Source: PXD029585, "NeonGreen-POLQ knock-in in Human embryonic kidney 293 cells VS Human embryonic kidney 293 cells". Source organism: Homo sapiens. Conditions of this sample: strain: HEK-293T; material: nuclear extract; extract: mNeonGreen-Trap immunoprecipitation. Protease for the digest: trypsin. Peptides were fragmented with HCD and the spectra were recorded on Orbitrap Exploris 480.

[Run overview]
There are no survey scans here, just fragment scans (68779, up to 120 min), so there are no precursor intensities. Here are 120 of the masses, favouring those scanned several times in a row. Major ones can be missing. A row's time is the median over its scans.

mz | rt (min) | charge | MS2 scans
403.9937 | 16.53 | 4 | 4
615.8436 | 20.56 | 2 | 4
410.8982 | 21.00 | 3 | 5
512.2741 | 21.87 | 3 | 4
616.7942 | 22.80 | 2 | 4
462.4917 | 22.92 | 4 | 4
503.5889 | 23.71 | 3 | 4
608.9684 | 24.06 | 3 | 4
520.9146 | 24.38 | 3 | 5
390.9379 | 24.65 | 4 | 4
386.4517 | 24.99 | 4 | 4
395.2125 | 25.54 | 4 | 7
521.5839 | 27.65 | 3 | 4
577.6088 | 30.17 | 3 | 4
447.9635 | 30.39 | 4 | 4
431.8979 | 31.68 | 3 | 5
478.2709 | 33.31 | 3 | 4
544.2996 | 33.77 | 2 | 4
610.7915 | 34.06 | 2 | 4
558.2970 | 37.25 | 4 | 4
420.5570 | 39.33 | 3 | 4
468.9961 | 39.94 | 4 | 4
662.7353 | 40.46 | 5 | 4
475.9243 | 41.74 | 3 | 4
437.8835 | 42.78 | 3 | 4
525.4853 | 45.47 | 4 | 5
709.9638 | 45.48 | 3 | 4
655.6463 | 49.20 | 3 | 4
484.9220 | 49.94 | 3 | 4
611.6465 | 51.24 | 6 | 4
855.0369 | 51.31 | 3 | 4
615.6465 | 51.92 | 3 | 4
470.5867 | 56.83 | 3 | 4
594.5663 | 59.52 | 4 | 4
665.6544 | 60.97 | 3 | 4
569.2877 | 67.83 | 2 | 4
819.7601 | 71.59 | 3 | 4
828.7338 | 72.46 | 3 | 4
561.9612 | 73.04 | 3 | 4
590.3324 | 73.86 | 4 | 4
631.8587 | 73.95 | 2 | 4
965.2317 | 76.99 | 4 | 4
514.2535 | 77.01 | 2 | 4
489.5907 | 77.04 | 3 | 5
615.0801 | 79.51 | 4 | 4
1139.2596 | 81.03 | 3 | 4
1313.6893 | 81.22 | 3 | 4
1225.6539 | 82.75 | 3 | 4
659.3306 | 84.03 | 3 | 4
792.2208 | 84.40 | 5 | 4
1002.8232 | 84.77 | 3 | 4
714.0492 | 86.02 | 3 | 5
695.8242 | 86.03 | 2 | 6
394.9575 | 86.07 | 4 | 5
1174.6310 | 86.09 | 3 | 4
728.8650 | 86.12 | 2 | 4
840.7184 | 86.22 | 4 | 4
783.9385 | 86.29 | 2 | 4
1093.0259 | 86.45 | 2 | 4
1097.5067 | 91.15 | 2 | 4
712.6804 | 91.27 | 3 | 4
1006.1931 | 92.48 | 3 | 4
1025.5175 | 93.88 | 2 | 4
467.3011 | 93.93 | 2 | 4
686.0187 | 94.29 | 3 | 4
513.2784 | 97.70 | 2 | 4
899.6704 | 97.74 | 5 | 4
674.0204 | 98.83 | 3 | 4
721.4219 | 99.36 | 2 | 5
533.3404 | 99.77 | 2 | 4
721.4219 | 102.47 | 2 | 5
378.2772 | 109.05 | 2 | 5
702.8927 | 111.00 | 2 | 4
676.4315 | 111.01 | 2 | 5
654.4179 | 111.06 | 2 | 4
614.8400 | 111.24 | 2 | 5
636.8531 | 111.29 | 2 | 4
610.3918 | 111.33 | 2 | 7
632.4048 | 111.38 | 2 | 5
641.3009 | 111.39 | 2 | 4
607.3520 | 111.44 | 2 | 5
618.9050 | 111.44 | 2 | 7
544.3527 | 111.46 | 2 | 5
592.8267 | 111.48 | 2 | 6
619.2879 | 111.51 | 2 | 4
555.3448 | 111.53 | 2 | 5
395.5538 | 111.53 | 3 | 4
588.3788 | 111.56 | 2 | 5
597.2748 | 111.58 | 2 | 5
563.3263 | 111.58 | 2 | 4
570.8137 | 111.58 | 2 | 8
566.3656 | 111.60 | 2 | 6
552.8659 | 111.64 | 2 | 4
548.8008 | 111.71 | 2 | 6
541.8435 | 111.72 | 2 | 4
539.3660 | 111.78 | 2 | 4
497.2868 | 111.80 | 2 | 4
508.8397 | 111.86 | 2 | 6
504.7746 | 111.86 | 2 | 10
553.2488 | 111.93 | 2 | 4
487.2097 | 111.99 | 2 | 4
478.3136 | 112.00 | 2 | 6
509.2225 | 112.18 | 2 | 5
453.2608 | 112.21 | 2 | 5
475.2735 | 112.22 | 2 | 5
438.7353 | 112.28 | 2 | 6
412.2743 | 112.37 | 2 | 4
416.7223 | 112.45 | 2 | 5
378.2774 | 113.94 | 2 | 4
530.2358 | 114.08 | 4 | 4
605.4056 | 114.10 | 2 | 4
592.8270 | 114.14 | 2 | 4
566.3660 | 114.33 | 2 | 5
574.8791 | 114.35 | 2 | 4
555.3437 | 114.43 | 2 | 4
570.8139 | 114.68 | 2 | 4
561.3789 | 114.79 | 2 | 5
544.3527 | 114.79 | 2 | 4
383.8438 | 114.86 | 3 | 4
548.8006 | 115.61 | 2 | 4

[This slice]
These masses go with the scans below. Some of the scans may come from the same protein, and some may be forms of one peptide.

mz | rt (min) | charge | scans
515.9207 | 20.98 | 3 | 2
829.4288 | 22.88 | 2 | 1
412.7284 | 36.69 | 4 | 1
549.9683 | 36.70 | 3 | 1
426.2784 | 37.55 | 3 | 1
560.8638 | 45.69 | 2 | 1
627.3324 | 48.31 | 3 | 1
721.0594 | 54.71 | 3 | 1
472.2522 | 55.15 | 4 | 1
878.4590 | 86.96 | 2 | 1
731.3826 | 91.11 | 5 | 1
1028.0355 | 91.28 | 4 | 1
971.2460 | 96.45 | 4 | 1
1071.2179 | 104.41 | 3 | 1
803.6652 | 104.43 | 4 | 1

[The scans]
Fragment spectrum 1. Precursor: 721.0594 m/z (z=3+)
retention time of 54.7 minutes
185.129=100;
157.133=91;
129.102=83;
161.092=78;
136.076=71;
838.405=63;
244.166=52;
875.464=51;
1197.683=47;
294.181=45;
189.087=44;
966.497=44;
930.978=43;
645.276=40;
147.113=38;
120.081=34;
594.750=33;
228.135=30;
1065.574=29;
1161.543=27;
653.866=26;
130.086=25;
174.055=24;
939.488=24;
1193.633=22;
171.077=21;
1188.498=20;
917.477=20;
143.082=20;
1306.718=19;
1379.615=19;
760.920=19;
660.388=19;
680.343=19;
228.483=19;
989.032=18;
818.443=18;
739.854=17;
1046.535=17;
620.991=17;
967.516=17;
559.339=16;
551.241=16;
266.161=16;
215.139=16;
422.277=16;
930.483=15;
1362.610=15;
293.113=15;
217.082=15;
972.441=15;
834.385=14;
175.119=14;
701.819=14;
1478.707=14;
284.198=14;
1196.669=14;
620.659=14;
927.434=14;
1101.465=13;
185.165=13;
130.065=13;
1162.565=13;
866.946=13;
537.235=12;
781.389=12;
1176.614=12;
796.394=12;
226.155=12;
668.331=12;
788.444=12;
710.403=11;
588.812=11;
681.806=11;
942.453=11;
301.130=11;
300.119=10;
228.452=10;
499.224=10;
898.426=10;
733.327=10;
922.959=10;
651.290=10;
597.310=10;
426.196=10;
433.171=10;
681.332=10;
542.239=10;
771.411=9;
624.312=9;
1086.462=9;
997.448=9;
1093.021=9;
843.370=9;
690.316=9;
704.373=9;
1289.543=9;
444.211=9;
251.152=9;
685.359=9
Explained peaks:
147.113 → y1 +K
294.181 → y2 +F
680.343 → y7
781.389 → y8 +T
838.405 → y9 +G
966.497 → y10 +K
1065.574 → y11 +V
1193.633 → y12 +Q
597.310 → y12 2+
1306.718 → y13 +L
653.866 → y13 2+
710.403 → y14 2+ +L
760.920 → y15 2+ +T
818.443 → y16 2+ +D
875.464 → y17 2+ +N
939.488 → y18 2+ +Q
989.032 → y19 2+ +V
185.129 → b2 +AL
284.198 → b3 +V
129.102 → y1-H2O
130.086 → y1-NH3
1176.614 → y12-NH3
588.812 → y12-NH3 2+
866.946 → y17-NH3 2+
930.483 → y18-H2O 2+
930.978 → y18-NH3 2+
157.133 → a2
444.211 → internal NDTL
120.081 → F immonium
Suggested sequence: ALVQNDTLLQVKGTGANGSFK (secure)

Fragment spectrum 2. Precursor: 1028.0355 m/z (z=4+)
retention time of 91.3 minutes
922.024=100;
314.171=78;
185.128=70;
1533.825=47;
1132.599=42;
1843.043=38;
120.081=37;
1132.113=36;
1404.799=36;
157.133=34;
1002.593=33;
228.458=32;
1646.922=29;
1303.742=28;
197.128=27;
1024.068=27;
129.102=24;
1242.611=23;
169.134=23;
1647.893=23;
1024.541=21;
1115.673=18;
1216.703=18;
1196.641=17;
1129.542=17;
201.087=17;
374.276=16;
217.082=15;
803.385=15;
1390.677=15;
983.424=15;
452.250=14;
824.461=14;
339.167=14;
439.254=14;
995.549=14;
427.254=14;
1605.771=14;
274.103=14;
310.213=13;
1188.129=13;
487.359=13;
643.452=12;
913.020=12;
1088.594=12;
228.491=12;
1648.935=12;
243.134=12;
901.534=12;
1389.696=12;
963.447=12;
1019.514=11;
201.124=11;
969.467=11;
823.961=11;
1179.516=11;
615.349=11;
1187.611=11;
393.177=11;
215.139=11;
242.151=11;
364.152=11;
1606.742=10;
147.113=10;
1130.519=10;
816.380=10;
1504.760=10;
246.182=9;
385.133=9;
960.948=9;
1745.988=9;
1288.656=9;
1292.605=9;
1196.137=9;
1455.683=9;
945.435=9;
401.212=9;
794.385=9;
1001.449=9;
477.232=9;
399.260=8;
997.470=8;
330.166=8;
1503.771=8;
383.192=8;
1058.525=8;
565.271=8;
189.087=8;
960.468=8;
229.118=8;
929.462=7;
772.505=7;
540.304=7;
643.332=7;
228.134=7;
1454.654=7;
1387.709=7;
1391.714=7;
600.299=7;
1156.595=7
Explained peaks:
147.113 → y1 +K
246.182 → y2 +V
374.276 → y3 +K
487.359 → y4 +I
643.452 → y6 +GV
772.505 → y7 +E
901.534 → y8 +E
1002.593 → y9 +T
1115.673 → y10 +L
1216.703 → y11 +T
1303.742 → y12 +S
1404.799 → y13 +T
1533.825 → y14 +E
1646.922 → y15 +I
823.961 → y15 2+
1745.988 → y16 +V
1843.043 → y17 +P
922.024 → y17 2+
995.549 → y18 2+ +F
1024.068 → y19 2+ +G
1088.594 → y20 2+ +E
1132.113 → y21 2+ +S
1196.137 → y22 2+ +Q
185.128 → b2 +IA
314.171 → b3 +E
427.254 → b4 +L
643.332 → b6 +SE
1001.449 → b9 +DDQ
1129.542 → b10 +K
565.271 → b10 2+
1242.611 → b11 +I
1389.696 → b12 +F
1605.771 → b14 +TD
803.385 → b14 2+
1288.656 → b23 2+
129.102 → y1-H2O
913.020 → y17-H2O 2+
1187.611 → y22-NH3 2+
983.424 → b9-H2O
794.385 → b14-H2O 2+
157.133 → a2
399.260 → a4
169.134 → internal PV-CO
189.087 → internal TS
197.128 → internal PV
201.087 → internal AE
201.124 → internal LS
215.139 → internal TL
217.082 → internal SE
229.118 → internal DL
242.151 → internal LQ
243.134 → internal EL
274.103 → internal SEG
310.213 → internal PVI
330.166 → internal ELS
364.152 → internal FTD
439.254 → internal PVIE
477.232 → internal IFTD
540.304 → internal PVIET
120.081 → F immonium
824.461 → y15 2+ 13C
1196.641 → y22 2+ 13C
Suggested sequence: IAELSEDDQKIFTDLQSEGFPVIETSTLTEEGVIKVK (secure)

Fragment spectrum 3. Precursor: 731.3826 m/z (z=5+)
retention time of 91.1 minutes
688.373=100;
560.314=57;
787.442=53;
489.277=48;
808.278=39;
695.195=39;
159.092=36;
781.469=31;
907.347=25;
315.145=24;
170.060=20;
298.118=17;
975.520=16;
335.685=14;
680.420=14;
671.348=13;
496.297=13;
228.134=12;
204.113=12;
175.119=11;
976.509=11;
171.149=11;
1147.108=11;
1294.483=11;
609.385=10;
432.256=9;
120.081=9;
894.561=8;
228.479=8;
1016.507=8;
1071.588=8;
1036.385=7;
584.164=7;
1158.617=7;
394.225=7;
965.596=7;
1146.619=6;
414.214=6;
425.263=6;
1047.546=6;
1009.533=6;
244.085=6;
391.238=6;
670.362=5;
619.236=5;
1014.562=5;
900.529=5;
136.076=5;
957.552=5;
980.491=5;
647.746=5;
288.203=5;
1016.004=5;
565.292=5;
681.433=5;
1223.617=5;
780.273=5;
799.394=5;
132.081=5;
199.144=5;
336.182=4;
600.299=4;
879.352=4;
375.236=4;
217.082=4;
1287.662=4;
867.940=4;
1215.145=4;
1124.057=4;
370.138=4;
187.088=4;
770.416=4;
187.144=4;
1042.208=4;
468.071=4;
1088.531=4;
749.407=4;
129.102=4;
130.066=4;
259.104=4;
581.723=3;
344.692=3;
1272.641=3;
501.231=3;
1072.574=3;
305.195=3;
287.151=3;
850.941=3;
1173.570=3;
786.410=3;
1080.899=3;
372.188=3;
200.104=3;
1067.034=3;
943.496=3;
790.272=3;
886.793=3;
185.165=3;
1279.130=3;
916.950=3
Explained peaks:
175.119 → y1 +R
288.203 → y2 +L
425.263 → y3 +H
496.297 → y4 +A
609.385 → y5 +L
305.195 → y5 2+
680.420 → y6 +A
781.469 → y7 +T
391.238 → y7 2+
894.561 → y8 +I
965.596 → y9 +A
1146.619 → y20 2+
1215.145 → y21 2+ +H
1272.641 → y22 2+ +D
975.520 → y26 3+
1047.546 → y28 3+ +DT
315.145 → b2 +WQ
414.214 → b3 +V
786.410 → b14 2+
850.941 → b15 2+ +E
298.118 → b2-NH3
287.151 → a2
159.092 → W immonium
Suggested sequence: WQVVDTPGILDHPLEDRNTIEMQAITALAHLR (secure)

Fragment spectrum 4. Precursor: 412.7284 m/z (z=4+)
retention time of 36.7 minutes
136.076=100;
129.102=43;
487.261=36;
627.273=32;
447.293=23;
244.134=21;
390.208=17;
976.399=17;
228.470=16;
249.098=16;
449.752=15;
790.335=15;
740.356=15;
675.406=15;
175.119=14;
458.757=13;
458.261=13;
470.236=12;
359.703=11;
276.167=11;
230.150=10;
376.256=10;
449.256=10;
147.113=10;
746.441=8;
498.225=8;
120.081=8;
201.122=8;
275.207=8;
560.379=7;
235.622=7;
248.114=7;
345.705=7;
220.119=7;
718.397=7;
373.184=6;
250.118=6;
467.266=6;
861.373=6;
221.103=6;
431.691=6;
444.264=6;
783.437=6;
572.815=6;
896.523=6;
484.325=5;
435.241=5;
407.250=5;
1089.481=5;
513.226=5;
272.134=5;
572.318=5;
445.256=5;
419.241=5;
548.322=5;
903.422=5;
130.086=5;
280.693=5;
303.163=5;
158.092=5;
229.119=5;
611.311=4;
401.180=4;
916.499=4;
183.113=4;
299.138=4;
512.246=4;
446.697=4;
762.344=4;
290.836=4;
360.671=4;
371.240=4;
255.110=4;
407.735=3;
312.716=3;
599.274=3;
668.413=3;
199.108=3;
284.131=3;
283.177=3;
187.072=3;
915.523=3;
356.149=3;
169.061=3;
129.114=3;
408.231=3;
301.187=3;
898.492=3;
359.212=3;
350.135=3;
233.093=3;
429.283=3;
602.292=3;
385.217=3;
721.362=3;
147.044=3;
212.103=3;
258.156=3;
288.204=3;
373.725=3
Explained peaks:
175.119 → y1 +R
276.167 → y2 +T
390.208 → y3 +N
487.261 → y4 +P
244.134 → y4 2+
602.292 → y5 +D
467.266 → b8 2+
158.092 → y1-NH3
258.156 → y2-H2O
373.184 → y3-NH3
470.236 → y4-NH3
235.622 → y4-NH3 2+
248.114 → b2-H2O
249.098 → b2-NH3
303.163 → b5-NH3 2+
718.397 → b6-NH3
359.212 → b6-H2O 2+
359.703 → b6-NH3 2+
407.735 → b7-H2O 2+
915.523 → b8-H2O
916.499 → b8-NH3
458.261 → b8-H2O 2+
458.757 → b8-NH3 2+
572.318 → b10-H2O 2+
572.815 → b10-NH3 2+
408.231 → precursor-H2O 4+
129.114 → R immonium
Suggested sequence: QHLSRLPTIDPNTR (probable)

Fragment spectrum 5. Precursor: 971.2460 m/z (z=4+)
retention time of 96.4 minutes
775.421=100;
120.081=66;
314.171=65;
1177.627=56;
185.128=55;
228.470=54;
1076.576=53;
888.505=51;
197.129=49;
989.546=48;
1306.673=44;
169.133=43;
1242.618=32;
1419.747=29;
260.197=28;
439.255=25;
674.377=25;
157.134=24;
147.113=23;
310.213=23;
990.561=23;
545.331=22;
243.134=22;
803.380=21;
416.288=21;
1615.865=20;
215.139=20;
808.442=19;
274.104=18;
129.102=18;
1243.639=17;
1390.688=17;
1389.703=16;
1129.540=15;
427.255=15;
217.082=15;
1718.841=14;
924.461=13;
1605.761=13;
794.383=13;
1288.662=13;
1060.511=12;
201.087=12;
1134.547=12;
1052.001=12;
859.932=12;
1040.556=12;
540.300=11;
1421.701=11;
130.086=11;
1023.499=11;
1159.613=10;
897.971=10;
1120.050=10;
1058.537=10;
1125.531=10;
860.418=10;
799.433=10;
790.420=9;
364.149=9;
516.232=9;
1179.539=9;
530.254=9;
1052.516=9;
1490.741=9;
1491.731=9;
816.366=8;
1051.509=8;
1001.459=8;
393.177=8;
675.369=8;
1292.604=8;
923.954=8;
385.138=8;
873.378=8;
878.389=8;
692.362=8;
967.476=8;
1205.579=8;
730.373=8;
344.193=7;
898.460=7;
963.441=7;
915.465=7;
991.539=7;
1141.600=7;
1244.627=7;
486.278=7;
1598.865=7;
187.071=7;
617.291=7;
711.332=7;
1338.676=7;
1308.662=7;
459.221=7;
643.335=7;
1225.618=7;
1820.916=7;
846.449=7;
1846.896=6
Compared with scan 2, this peptide measures about 227.16 Da lighter. Shared peaks include that scan's b9, b10, b11, b12, b14, b14 2+, b23 2+ and y1. Moved by the same mass: scan 2's y4 to 260.197 (y2 here), y6 to 416.288 (y4 here), y8 to 674.377 (y6 here), y9 to 775.421 (y7 here), y10 to 888.505 (y8 here).
Explained peaks:
147.113 → y1 +K
260.197 → y2 +I
416.288 → y4 +GV
545.331 → y5 +E
674.377 → y6 +E
775.421 → y7 +T
888.505 → y8 +L
989.546 → y9 +T
1076.576 → y10 +S
1177.627 → y11 +T
1306.673 → y12 +E
1419.747 → y13 +I
1615.865 → y15 +PV
808.442 → y15 2+
185.128 → b2 +IA
314.171 → b3 +E
427.255 → b4 +L
643.335 → b6 +SE
873.378 → b8 +DD
1001.459 → b9 +Q
1129.540 → b10 +K
1242.618 → b11 +I
1389.703 → b12 +F
1490.741 → b13 +T
1605.761 → b14 +D
803.380 → b14 2+
1718.841 → b15 +L
859.932 → b15 2+
1846.896 → b16 +Q
923.954 → b16 2+
967.476 → b17 2+ +S
1060.511 → b19 2+ +EG
1288.662 → b23 2+
129.102 → y1-H2O
130.086 → y1-NH3
486.278 → y9-H2O 2+
1159.613 → y11-H2O
1598.865 → y15-NH3
799.433 → y15-H2O 2+
1225.618 → b11-NH3
794.383 → b14-H2O 2+
1023.499 → b18-NH3 2+
1051.509 → b19-H2O 2+
1052.001 → b19-NH3 2+
1125.531 → b20-NH3 2+
157.134 → a2
169.133 → internal PV-CO
187.071 → internal EG
197.129 → internal PV
201.087 → internal AE
215.139 → internal TL
217.082 → internal SE
243.134 → internal EL
274.104 → internal SEG
310.213 → internal PVI
364.149 → internal FTD
439.255 → internal PVIE
540.300 → internal PVIET
120.081 → F immonium
924.461 → b16 2+ 13C
Suggested sequence: IAELSEDDQKIFTDLQSEGFPVIETSTLTEEGVIK (secure)

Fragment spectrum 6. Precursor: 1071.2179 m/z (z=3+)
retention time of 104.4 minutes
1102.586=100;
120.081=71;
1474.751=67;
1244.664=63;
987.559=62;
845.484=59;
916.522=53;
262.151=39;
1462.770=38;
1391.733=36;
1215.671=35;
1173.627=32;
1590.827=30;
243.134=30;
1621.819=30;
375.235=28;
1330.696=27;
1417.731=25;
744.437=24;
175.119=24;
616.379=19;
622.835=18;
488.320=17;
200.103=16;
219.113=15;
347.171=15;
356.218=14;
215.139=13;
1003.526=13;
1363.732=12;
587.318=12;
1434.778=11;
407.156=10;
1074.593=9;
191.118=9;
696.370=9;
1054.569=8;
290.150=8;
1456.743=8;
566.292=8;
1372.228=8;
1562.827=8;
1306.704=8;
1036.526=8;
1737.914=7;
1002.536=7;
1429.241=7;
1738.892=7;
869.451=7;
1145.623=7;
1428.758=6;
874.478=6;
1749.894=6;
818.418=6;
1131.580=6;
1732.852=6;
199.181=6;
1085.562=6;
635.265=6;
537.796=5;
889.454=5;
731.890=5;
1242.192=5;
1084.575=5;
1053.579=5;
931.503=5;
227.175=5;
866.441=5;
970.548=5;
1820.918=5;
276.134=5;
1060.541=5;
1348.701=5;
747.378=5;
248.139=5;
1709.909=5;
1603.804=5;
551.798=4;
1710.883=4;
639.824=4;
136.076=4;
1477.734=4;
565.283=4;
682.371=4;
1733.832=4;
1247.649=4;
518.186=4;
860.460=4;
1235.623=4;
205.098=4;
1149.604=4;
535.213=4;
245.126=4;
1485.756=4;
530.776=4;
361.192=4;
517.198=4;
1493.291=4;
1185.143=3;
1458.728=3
Explained peaks:
175.119 → y1 +R
262.151 → y2 +S
375.235 → y3 +L
488.320 → y4 +L
616.379 → y5 +Q
744.437 → y6 +Q
845.484 → y7 +T
916.522 → y8 +A
987.559 → y9 +A
1215.671 → y11 +LD
1330.696 → y12 +D
1417.731 → y13 +S
1474.751 → y14 +G
1621.819 → y15 +F
1820.918 → y17 +AQ
1247.649 → y23 2+
243.134 → b2 +LE
356.218 → b3 +L
874.478 → b7
1003.526 → b8 +E
1102.586 → b9 +V
551.798 → b9 2+
1173.627 → b10 +A
587.318 → b10 2+
1244.664 → b11 +A
622.835 → b11 2+
1391.733 → b12 +F
696.370 → b12 2+
1462.770 → b13 +A
731.890 → b13 2+
1590.827 → b14 +Q
869.451 → b15 2+ +F
245.126 → y2-NH3
1456.743 → y14-H2O
1603.804 → y15-H2O
1732.852 → y16-NH3
866.441 → y16-H2O 2+
1084.575 → b9-H2O
1085.562 → b9-NH3
889.454 → b16-NH3 2+
215.139 → a2
1074.593 → a9
1363.732 → a12
1434.778 → a13
1562.827 → a14
191.118 → internal AF-CO
199.181 → internal LL-CO
200.103 → internal AQ
205.098 → internal FG
219.113 → internal AF
227.175 → internal LL
248.139 → internal QF-CO
276.134 → internal QF
290.150 → internal AAF
347.171 → internal FAQ
407.156 → internal FGSD
120.081 → F immonium
136.076 → Y immonium
Suggested sequence: LELAQYREVAAFAQFGSDLDAATQQLLSR (secure)

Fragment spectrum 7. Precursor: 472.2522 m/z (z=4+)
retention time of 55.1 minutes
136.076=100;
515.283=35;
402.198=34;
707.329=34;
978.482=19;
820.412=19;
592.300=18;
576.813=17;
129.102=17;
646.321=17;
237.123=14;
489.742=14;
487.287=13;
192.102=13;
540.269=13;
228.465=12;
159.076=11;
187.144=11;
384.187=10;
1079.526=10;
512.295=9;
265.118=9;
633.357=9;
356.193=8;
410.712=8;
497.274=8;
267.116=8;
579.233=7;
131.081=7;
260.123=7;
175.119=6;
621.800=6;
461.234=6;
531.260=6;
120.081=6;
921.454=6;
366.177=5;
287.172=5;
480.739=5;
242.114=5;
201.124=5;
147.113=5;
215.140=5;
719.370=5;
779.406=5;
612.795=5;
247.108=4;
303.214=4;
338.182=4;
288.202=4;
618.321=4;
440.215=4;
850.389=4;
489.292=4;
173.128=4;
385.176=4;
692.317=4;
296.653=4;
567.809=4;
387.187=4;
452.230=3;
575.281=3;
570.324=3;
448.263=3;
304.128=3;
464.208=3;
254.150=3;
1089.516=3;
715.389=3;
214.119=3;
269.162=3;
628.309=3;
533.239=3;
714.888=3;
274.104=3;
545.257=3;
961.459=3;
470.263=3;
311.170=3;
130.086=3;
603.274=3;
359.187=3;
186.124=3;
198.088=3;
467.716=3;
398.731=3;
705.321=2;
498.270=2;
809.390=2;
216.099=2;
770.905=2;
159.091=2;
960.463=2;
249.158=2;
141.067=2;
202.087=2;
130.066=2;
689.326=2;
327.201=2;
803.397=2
Explained peaks:
175.119 → y1 +R
512.295 → y4 +HLS
214.119 → y5 3+ +Q
398.731 → y6 2+ +R
448.263 → y7 2+ +V
576.813 → y9 2+ +EQ
633.357 → y10 2+ +L
714.888 → y11 2+ +Y
779.406 → y12 2+ +E
216.099 → b2 +QS
567.809 → y9-H2O 2+
770.905 → y12-NH3 2+
198.088 → b2-H2O
311.170 → b3-H2O
440.215 → b4-H2O
603.274 → b5-H2O
338.182 → internal HLS
470.263 → internal LEQV
136.076 → Y immonium
715.389 → y11 2+ 13C
Suggested sequence: QSLEYLEQVRQHLSR (secure)
Probably co-isolated: KGTDIMYTGTLDCWRK, 4+, precursor 472.73. Ions: y1 147.113, b2 186.124, b3 287.172, y2 303.214, b4 402.198, y3 489.292, b5 515.283, y4 592.300, b6 646.321, y5 707.329, b7 809.390, y6 820.412, y7 921.454, y8 978.482, y9 1079.526

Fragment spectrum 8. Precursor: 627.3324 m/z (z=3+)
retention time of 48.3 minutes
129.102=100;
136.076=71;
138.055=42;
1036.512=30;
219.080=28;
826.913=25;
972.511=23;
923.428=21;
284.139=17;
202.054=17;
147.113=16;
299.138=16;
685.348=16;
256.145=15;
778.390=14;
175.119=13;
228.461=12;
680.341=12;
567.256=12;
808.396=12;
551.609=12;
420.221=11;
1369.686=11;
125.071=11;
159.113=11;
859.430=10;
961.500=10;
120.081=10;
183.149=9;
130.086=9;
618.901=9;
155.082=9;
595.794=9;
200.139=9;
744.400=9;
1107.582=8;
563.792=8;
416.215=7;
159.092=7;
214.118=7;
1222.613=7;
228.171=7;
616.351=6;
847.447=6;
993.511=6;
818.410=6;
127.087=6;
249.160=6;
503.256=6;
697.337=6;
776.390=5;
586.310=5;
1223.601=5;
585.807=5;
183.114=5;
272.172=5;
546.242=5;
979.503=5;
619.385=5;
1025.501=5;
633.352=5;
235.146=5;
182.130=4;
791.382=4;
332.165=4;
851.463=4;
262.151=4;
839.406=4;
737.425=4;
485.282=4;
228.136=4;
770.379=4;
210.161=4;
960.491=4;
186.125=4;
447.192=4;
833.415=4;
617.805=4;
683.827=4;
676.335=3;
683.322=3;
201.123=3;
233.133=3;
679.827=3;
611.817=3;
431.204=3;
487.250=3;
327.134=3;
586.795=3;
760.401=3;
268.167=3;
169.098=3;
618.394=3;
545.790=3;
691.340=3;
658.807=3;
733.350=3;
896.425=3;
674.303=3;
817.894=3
Explained peaks:
147.113 → y1 +K
737.425 → y6
851.463 → y7 +N
1107.582 → y9 +QQ
1222.613 → y10 +D
611.817 → y10 2+
1369.686 → y11 +F
685.348 → y11 2+
778.390 → y12 2+ +W
826.913 → y13 2+ +P
551.609 → y13 3+
228.171 → b2 +KV
129.102 → y1-H2O
130.086 → y1-NH3
545.790 → y9-NH3 2+
676.335 → y11-H2O 2+
817.894 → y13-H2O 2+
818.410 → y13-NH3 2+
210.161 → b2-H2O
120.081 → F immonium
136.076 → Y immonium
159.092 → W immonium
Suggested sequence: KVPWFDQQNGRTYLK (secure)
Probably co-isolated: AM(+15.99)LDQLM(+15.99)GTSR, 2+, precursor 627.79. Ions: y1 175.119, b2 219.080, y2 262.151, b3 332.165, y4 420.221, b4 447.192, y5 567.256, y6 680.341, y7 808.396, y8 923.428, y9 1036.512

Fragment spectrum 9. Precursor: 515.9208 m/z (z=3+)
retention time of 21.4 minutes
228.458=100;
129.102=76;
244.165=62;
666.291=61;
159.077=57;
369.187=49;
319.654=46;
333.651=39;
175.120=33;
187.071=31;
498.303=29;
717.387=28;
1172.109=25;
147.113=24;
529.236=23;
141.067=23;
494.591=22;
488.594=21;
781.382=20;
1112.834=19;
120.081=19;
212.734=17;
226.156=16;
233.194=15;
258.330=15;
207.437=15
Explained peaks:
147.113 → y1 +K
244.165 → y2 +P
187.071 → b2 +GE
529.236 → b5 +ADR
666.291 → b6 +H
333.651 → b6 2+
129.102 → y1-H2O
226.156 → y2-H2O
717.387 → y6-CH4SO
159.077 → a2
494.591 → precursor-CH4SO 3+
120.081 → F immonium
Suggested sequence: GEADRHVFDM(+15.99)KPK (probable)

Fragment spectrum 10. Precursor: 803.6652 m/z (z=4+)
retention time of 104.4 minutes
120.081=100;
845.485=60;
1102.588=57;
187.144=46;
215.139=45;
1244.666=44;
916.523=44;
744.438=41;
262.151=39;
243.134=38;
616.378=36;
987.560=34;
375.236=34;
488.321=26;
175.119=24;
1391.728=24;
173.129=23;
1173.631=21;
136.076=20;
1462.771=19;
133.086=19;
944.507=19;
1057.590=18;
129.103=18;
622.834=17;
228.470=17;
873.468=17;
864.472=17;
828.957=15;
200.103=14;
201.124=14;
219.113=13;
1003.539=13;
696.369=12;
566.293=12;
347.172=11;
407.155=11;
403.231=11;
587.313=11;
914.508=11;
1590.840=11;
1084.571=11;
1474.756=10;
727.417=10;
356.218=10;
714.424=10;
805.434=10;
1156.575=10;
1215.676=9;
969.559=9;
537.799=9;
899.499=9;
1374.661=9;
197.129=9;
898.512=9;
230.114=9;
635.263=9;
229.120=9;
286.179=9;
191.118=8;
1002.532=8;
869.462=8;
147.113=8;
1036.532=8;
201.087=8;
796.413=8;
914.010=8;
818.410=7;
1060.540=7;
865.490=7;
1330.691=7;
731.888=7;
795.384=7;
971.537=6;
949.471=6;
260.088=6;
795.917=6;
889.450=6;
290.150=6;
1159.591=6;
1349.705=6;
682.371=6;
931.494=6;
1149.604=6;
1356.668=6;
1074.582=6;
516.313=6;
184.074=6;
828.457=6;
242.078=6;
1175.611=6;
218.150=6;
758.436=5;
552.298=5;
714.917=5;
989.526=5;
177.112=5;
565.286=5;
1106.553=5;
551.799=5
The same neutral mass as scan 6, in a different charge state and at about the same time. The peaks in common include scan 6's y5, y6, y7, y8, y9, y11, y12 and y14.
Explained peaks:
175.119 → y1 +R
262.151 → y2 +S
375.236 → y3 +L
488.321 → y4 +L
616.378 → y5 +Q
744.438 → y6 +Q
845.485 → y7 +T
916.523 → y8 +A
987.560 → y9 +A
1215.676 → y11 +LD
1330.691 → y12 +D
1474.756 → y14 +GS
243.134 → b2 +LE
356.218 → b3 +L
1102.588 → b9
551.799 → b9 2+
1173.631 → b10 +A
587.313 → b10 2+
1244.666 → b11 +A
622.834 → b11 2+
1391.728 → b12 +F
696.369 → b12 2+
1462.771 → b13 +A
731.888 → b13 2+
1590.840 → b14 +Q
795.917 → b14 2+
869.462 → b15 2+ +F
727.417 → y6-NH3
828.457 → y7-NH3
898.512 → y8-H2O
899.499 → y8-NH3
969.559 → y9-H2O
1084.571 → b9-H2O
889.450 → b16-NH3 2+
215.139 → a2
173.129 → internal LS-CO
191.118 → internal AF-CO
200.103 → internal AQ
201.124 → internal LS
219.113 → internal AF
229.120 → internal EV
230.114 → internal TQ
242.078 → internal GSD-H2O
260.088 → internal GSD
290.150 → internal AAF
347.172 → internal FAQ
407.155 → internal FGSD
120.081 → F immonium
136.076 → Y immonium
552.298 → b9 2+ 13C
796.413 → b14 2+ 13C
Suggested sequence: LELAQYREVAAFAQFGSDLDAATQQLLSR (secure)

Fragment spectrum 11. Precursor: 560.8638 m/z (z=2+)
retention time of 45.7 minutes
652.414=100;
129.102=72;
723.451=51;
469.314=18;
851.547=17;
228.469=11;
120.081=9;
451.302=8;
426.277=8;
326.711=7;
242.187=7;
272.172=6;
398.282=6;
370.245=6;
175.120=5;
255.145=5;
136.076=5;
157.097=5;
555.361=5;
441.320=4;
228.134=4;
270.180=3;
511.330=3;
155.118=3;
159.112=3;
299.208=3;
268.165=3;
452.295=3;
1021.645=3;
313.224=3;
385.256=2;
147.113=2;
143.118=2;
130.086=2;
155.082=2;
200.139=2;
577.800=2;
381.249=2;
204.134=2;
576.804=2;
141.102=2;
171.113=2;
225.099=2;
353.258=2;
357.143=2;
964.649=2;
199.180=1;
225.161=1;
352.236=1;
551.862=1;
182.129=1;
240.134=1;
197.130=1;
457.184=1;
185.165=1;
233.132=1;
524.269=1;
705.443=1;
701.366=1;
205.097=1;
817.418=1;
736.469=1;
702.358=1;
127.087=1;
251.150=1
Explained peaks:
175.120 → y1 +R
272.172 → y2 +P
385.256 → y3 +I
555.361 → y5 +GI
652.414 → y6 +P
326.711 → y6 2+
723.451 → y7 +A
851.547 → y8 +K
426.277 → y8 2+
1021.645 → y10 +GL
511.330 → y10 2+
157.097 → b2 +VG
270.180 → b3 +L
469.314 → b5 +KA
736.469 → b8 +PGI
255.145 → y2-NH3
381.249 → b4-NH3
451.302 → b5-H2O
129.102 → a2
242.187 → a3
441.320 → a5
551.862 → precursor-H2O 2+
127.087 → internal PG-CO
143.118 → internal GL-CO
155.082 → internal PG
171.113 → internal GL
200.139 → internal KA
268.165 → internal PGI
299.208 → internal GLK
313.224 → internal LKA
370.245 → internal GLKA
Suggested sequence: VGLKAPGIIPR (secure)

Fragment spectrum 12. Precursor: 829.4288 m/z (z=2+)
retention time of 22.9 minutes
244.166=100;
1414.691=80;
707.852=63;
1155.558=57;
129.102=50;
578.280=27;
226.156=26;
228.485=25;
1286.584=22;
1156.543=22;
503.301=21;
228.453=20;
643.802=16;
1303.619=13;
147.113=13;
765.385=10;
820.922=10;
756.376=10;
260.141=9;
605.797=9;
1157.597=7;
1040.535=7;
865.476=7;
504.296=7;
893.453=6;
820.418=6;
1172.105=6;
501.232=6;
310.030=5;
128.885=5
Explained peaks:
147.113 → y1 +K
244.166 → y2 +P
503.301 → y4 +MK
765.385 → y6 +FD
501.232 → b5
893.453 → b8 +RHV
1040.535 → b9 +F
1155.558 → b10 +D
578.280 → b10 2+
1286.584 → b11 +M
643.802 → b11 2+
1414.691 → b12 +K
707.852 → b12 2+
756.376 → b13 2+ +P
129.102 → y1-H2O
226.156 → y2-H2O
820.418 → precursor-H2O 2+
820.922 → precursor-NH3 2+
260.141 → internal MK
Suggested sequence: KGEADRHVFDMKPK (secure)

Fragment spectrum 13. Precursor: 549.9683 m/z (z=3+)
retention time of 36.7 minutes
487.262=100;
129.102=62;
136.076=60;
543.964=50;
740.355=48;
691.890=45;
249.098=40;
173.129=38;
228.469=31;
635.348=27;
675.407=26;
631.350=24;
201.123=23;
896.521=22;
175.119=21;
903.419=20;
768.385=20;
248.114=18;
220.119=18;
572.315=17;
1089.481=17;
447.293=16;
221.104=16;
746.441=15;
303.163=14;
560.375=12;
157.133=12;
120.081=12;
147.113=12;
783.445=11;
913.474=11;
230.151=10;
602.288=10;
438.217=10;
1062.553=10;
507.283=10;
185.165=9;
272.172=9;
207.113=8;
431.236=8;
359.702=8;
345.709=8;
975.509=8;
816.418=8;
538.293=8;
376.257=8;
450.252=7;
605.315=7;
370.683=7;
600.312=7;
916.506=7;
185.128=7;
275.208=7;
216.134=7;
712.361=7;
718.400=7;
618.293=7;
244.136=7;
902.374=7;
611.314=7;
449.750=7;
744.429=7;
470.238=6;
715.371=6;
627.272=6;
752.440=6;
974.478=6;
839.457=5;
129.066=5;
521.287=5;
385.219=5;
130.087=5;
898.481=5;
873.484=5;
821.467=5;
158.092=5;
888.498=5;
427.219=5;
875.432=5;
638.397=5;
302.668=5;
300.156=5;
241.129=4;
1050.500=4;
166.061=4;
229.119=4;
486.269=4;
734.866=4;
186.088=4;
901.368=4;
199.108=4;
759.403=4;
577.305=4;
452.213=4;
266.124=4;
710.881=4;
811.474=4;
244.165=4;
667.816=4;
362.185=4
The same neutral mass as scan 4, in a different charge state and at about the same time. The peaks in common include that scan's y1, y4, y4 2+ and y5.
Explained peaks:
175.119 → y1 +R
487.262 → y4 +PNT
244.136 → y4 2+
602.288 → y5 +D
715.371 → y6 +I
816.418 → y7 +T
913.474 → y8 +P
635.348 → y11 2+ +SRL
691.890 → y12 2+ +L
507.283 → y13 3+ +H
266.124 → b2 +QH
158.092 → y1-NH3
470.238 → y4-NH3
248.114 → b2-H2O
249.098 → b2-NH3
362.185 → b3-NH3
605.315 → b5-NH3
302.668 → b5-H2O 2+
303.163 → b5-NH3 2+
718.400 → b6-NH3
359.702 → b6-NH3 2+
916.506 → b8-NH3
572.315 → b10-H2O 2+
543.964 → precursor-H2O 3+
427.219 → internal PTID
Suggested sequence: QHLSRLPTIDPNTR (secure)
Probably co-isolated: LADM(+15.99)HSTEISLQQR, 3+, precursor 548.94. Ions: b2 185.128, b3 300.156, y3 431.236, y5 631.350, b8 901.368

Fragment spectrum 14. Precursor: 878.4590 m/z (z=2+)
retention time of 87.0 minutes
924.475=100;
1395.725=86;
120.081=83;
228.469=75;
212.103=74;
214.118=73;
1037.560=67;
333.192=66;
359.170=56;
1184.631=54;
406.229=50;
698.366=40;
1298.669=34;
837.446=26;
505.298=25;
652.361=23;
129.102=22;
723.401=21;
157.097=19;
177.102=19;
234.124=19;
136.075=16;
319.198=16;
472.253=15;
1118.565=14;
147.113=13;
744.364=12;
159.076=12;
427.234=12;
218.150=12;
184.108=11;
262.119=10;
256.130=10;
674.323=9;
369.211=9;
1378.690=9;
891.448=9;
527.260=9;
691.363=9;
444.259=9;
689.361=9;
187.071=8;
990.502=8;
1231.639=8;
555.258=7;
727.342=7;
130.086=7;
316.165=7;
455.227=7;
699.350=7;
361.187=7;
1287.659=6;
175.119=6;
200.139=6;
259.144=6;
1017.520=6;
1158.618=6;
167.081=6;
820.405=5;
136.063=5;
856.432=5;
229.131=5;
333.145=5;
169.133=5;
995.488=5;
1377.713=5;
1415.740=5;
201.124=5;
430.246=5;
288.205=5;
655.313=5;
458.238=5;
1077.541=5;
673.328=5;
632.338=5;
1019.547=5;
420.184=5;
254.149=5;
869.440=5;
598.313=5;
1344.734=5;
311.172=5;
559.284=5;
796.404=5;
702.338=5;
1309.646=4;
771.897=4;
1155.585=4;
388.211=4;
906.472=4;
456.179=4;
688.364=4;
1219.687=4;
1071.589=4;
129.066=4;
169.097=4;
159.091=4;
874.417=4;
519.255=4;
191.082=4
Explained peaks:
147.113 → y1 +K
218.150 → y2 +A
319.198 → y3 +T
406.229 → y4 +S
505.298 → y5 +V
652.361 → y6 +F
723.401 → y7 +A
837.446 → y8 +N
924.475 → y9 +S
1037.560 → y10 +L
1184.631 → y11 +F
1298.669 → y12 +N
1395.725 → y13 +P
698.366 → y13 2+
771.897 → y14 2+ +F
157.097 → b2 +VG
214.118 → b3 +G
361.187 → b4 +F
458.238 → b5 +P
130.086 → y1-NH3
200.139 → y2-H2O
201.124 → y2-NH3
906.472 → y9-H2O
1019.547 → y10-H2O
1377.713 → y13-H2O
1378.690 → y13-NH3
689.361 → y13-H2O 2+
555.258 → b6-NH3
129.102 → a2
333.192 → a4
430.246 → a5
184.108 → internal PN-CO
212.103 → internal PN
234.124 → internal NF-CO
262.119 → internal NF
359.170 → internal FPN
420.184 → internal SNAF
472.253 → internal PNFL
559.284 → internal PNFLS
673.328 → internal PNFLSN
120.081 → F immonium
Suggested sequence: VGGFPNFLSNAFVSTAK (secure)

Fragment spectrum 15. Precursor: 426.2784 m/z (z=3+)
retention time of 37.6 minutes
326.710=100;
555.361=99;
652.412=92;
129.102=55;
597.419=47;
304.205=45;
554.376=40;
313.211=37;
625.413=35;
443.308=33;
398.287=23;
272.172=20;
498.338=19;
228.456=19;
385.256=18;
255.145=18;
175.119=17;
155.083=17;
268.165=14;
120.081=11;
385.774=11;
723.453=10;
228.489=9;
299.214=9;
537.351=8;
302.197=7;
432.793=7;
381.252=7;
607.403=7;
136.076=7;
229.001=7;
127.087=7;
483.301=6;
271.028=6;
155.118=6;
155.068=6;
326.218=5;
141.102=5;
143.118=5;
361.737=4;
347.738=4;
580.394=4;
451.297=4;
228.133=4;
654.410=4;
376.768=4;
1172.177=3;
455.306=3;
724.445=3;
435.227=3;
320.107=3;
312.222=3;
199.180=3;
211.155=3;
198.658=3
Against scan 11, the neutral mass is about 156.10 Da heavier. The peaks in common include scan 11's y1, y2, y3, y5, y6, y6 2+ and y7. Moved by the same mass: scan 11's b5 to 625.413 (b6 here).
Explained peaks:
175.119 → y1 +R
272.172 → y2 +P
385.256 → y3 +I
498.338 → y4 +I
555.361 → y5 +G
652.412 → y6 +P
326.710 → y6 2+
723.453 → y7 +A
554.376 → b5
625.413 → b6 +A
313.211 → b6 2+
361.737 → b7 2+ +P
255.145 → y2-NH3
120.081 → b2-NH3 2+
537.351 → b5-NH3
607.403 → b6-H2O
304.205 → b6-H2O 2+
597.419 → a6
127.087 → internal PG-CO
155.083 → internal PG
268.165 → internal PGI
381.252 → internal PGII
Suggested sequence: RVGLKAPGIIPR (secure)

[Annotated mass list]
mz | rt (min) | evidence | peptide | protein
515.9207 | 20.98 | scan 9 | GEADRHVFDM(+15.99)KPK | GTPBP4
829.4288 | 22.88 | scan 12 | KGEADRHVFDMKPK | GTPBP4
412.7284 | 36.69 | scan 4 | QHLSRLPTIDPNTR | GTPBP4
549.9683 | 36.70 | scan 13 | QHLSRLPTIDPNTR | GTPBP4
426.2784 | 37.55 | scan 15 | RVGLKAPGIIPR | ATP5F1A
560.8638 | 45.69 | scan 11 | VGLKAPGIIPR | ATP5F1A
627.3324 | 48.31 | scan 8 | KVPWFDQQNGRTYLK | H1-10
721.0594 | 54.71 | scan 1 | ALVQNDTLLQVKGTGANGSFK | H1-10
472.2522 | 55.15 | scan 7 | QSLEYLEQVRQHLSR | GTPBP4
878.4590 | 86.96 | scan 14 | VGGFPNFLSNAFVSTAK | NUDT16L1
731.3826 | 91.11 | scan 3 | WQVVDTPGILDHPLEDRNTIEMQAITALAHLR | GTPBP4
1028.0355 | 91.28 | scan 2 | IAELSEDDQKIFTDLQSEGFPVIETSTLTEEGVIKVK | GTPBP4
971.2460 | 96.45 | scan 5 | IAELSEDDQKIFTDLQSEGFPVIETSTLTEEGVIK | GTPBP4
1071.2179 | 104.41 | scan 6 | LELAQYREVAAFAQFGSDLDAATQQLLSR | ATP5F1A
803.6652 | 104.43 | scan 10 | LELAQYREVAAFAQFGSDLDAATQQLLSR | ATP5F1A

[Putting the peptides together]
- Scans 1 and 8: 2 peptides of Histone H1.10 (H1-10, Q92522). These scans cover residues 76-90 and 95-115 of its 213 residues.
- Scans 2, 3, 4, 5, 7, 9, 12 and 13: 7 peptides of GTP-binding protein 4 (GTPBP4, Q9BZE4). These scans cover residues 146-169, 217-248, 296-332 and 606-619 of its 634 residues.
- Scans 6, 10, 11 and 15: 3 peptides of ATP synthase F(1) complex subunit alpha, mitochondrial (ATP5F1A, P25705). These scans cover residues 171-182 and 435-463 of its 553 residues.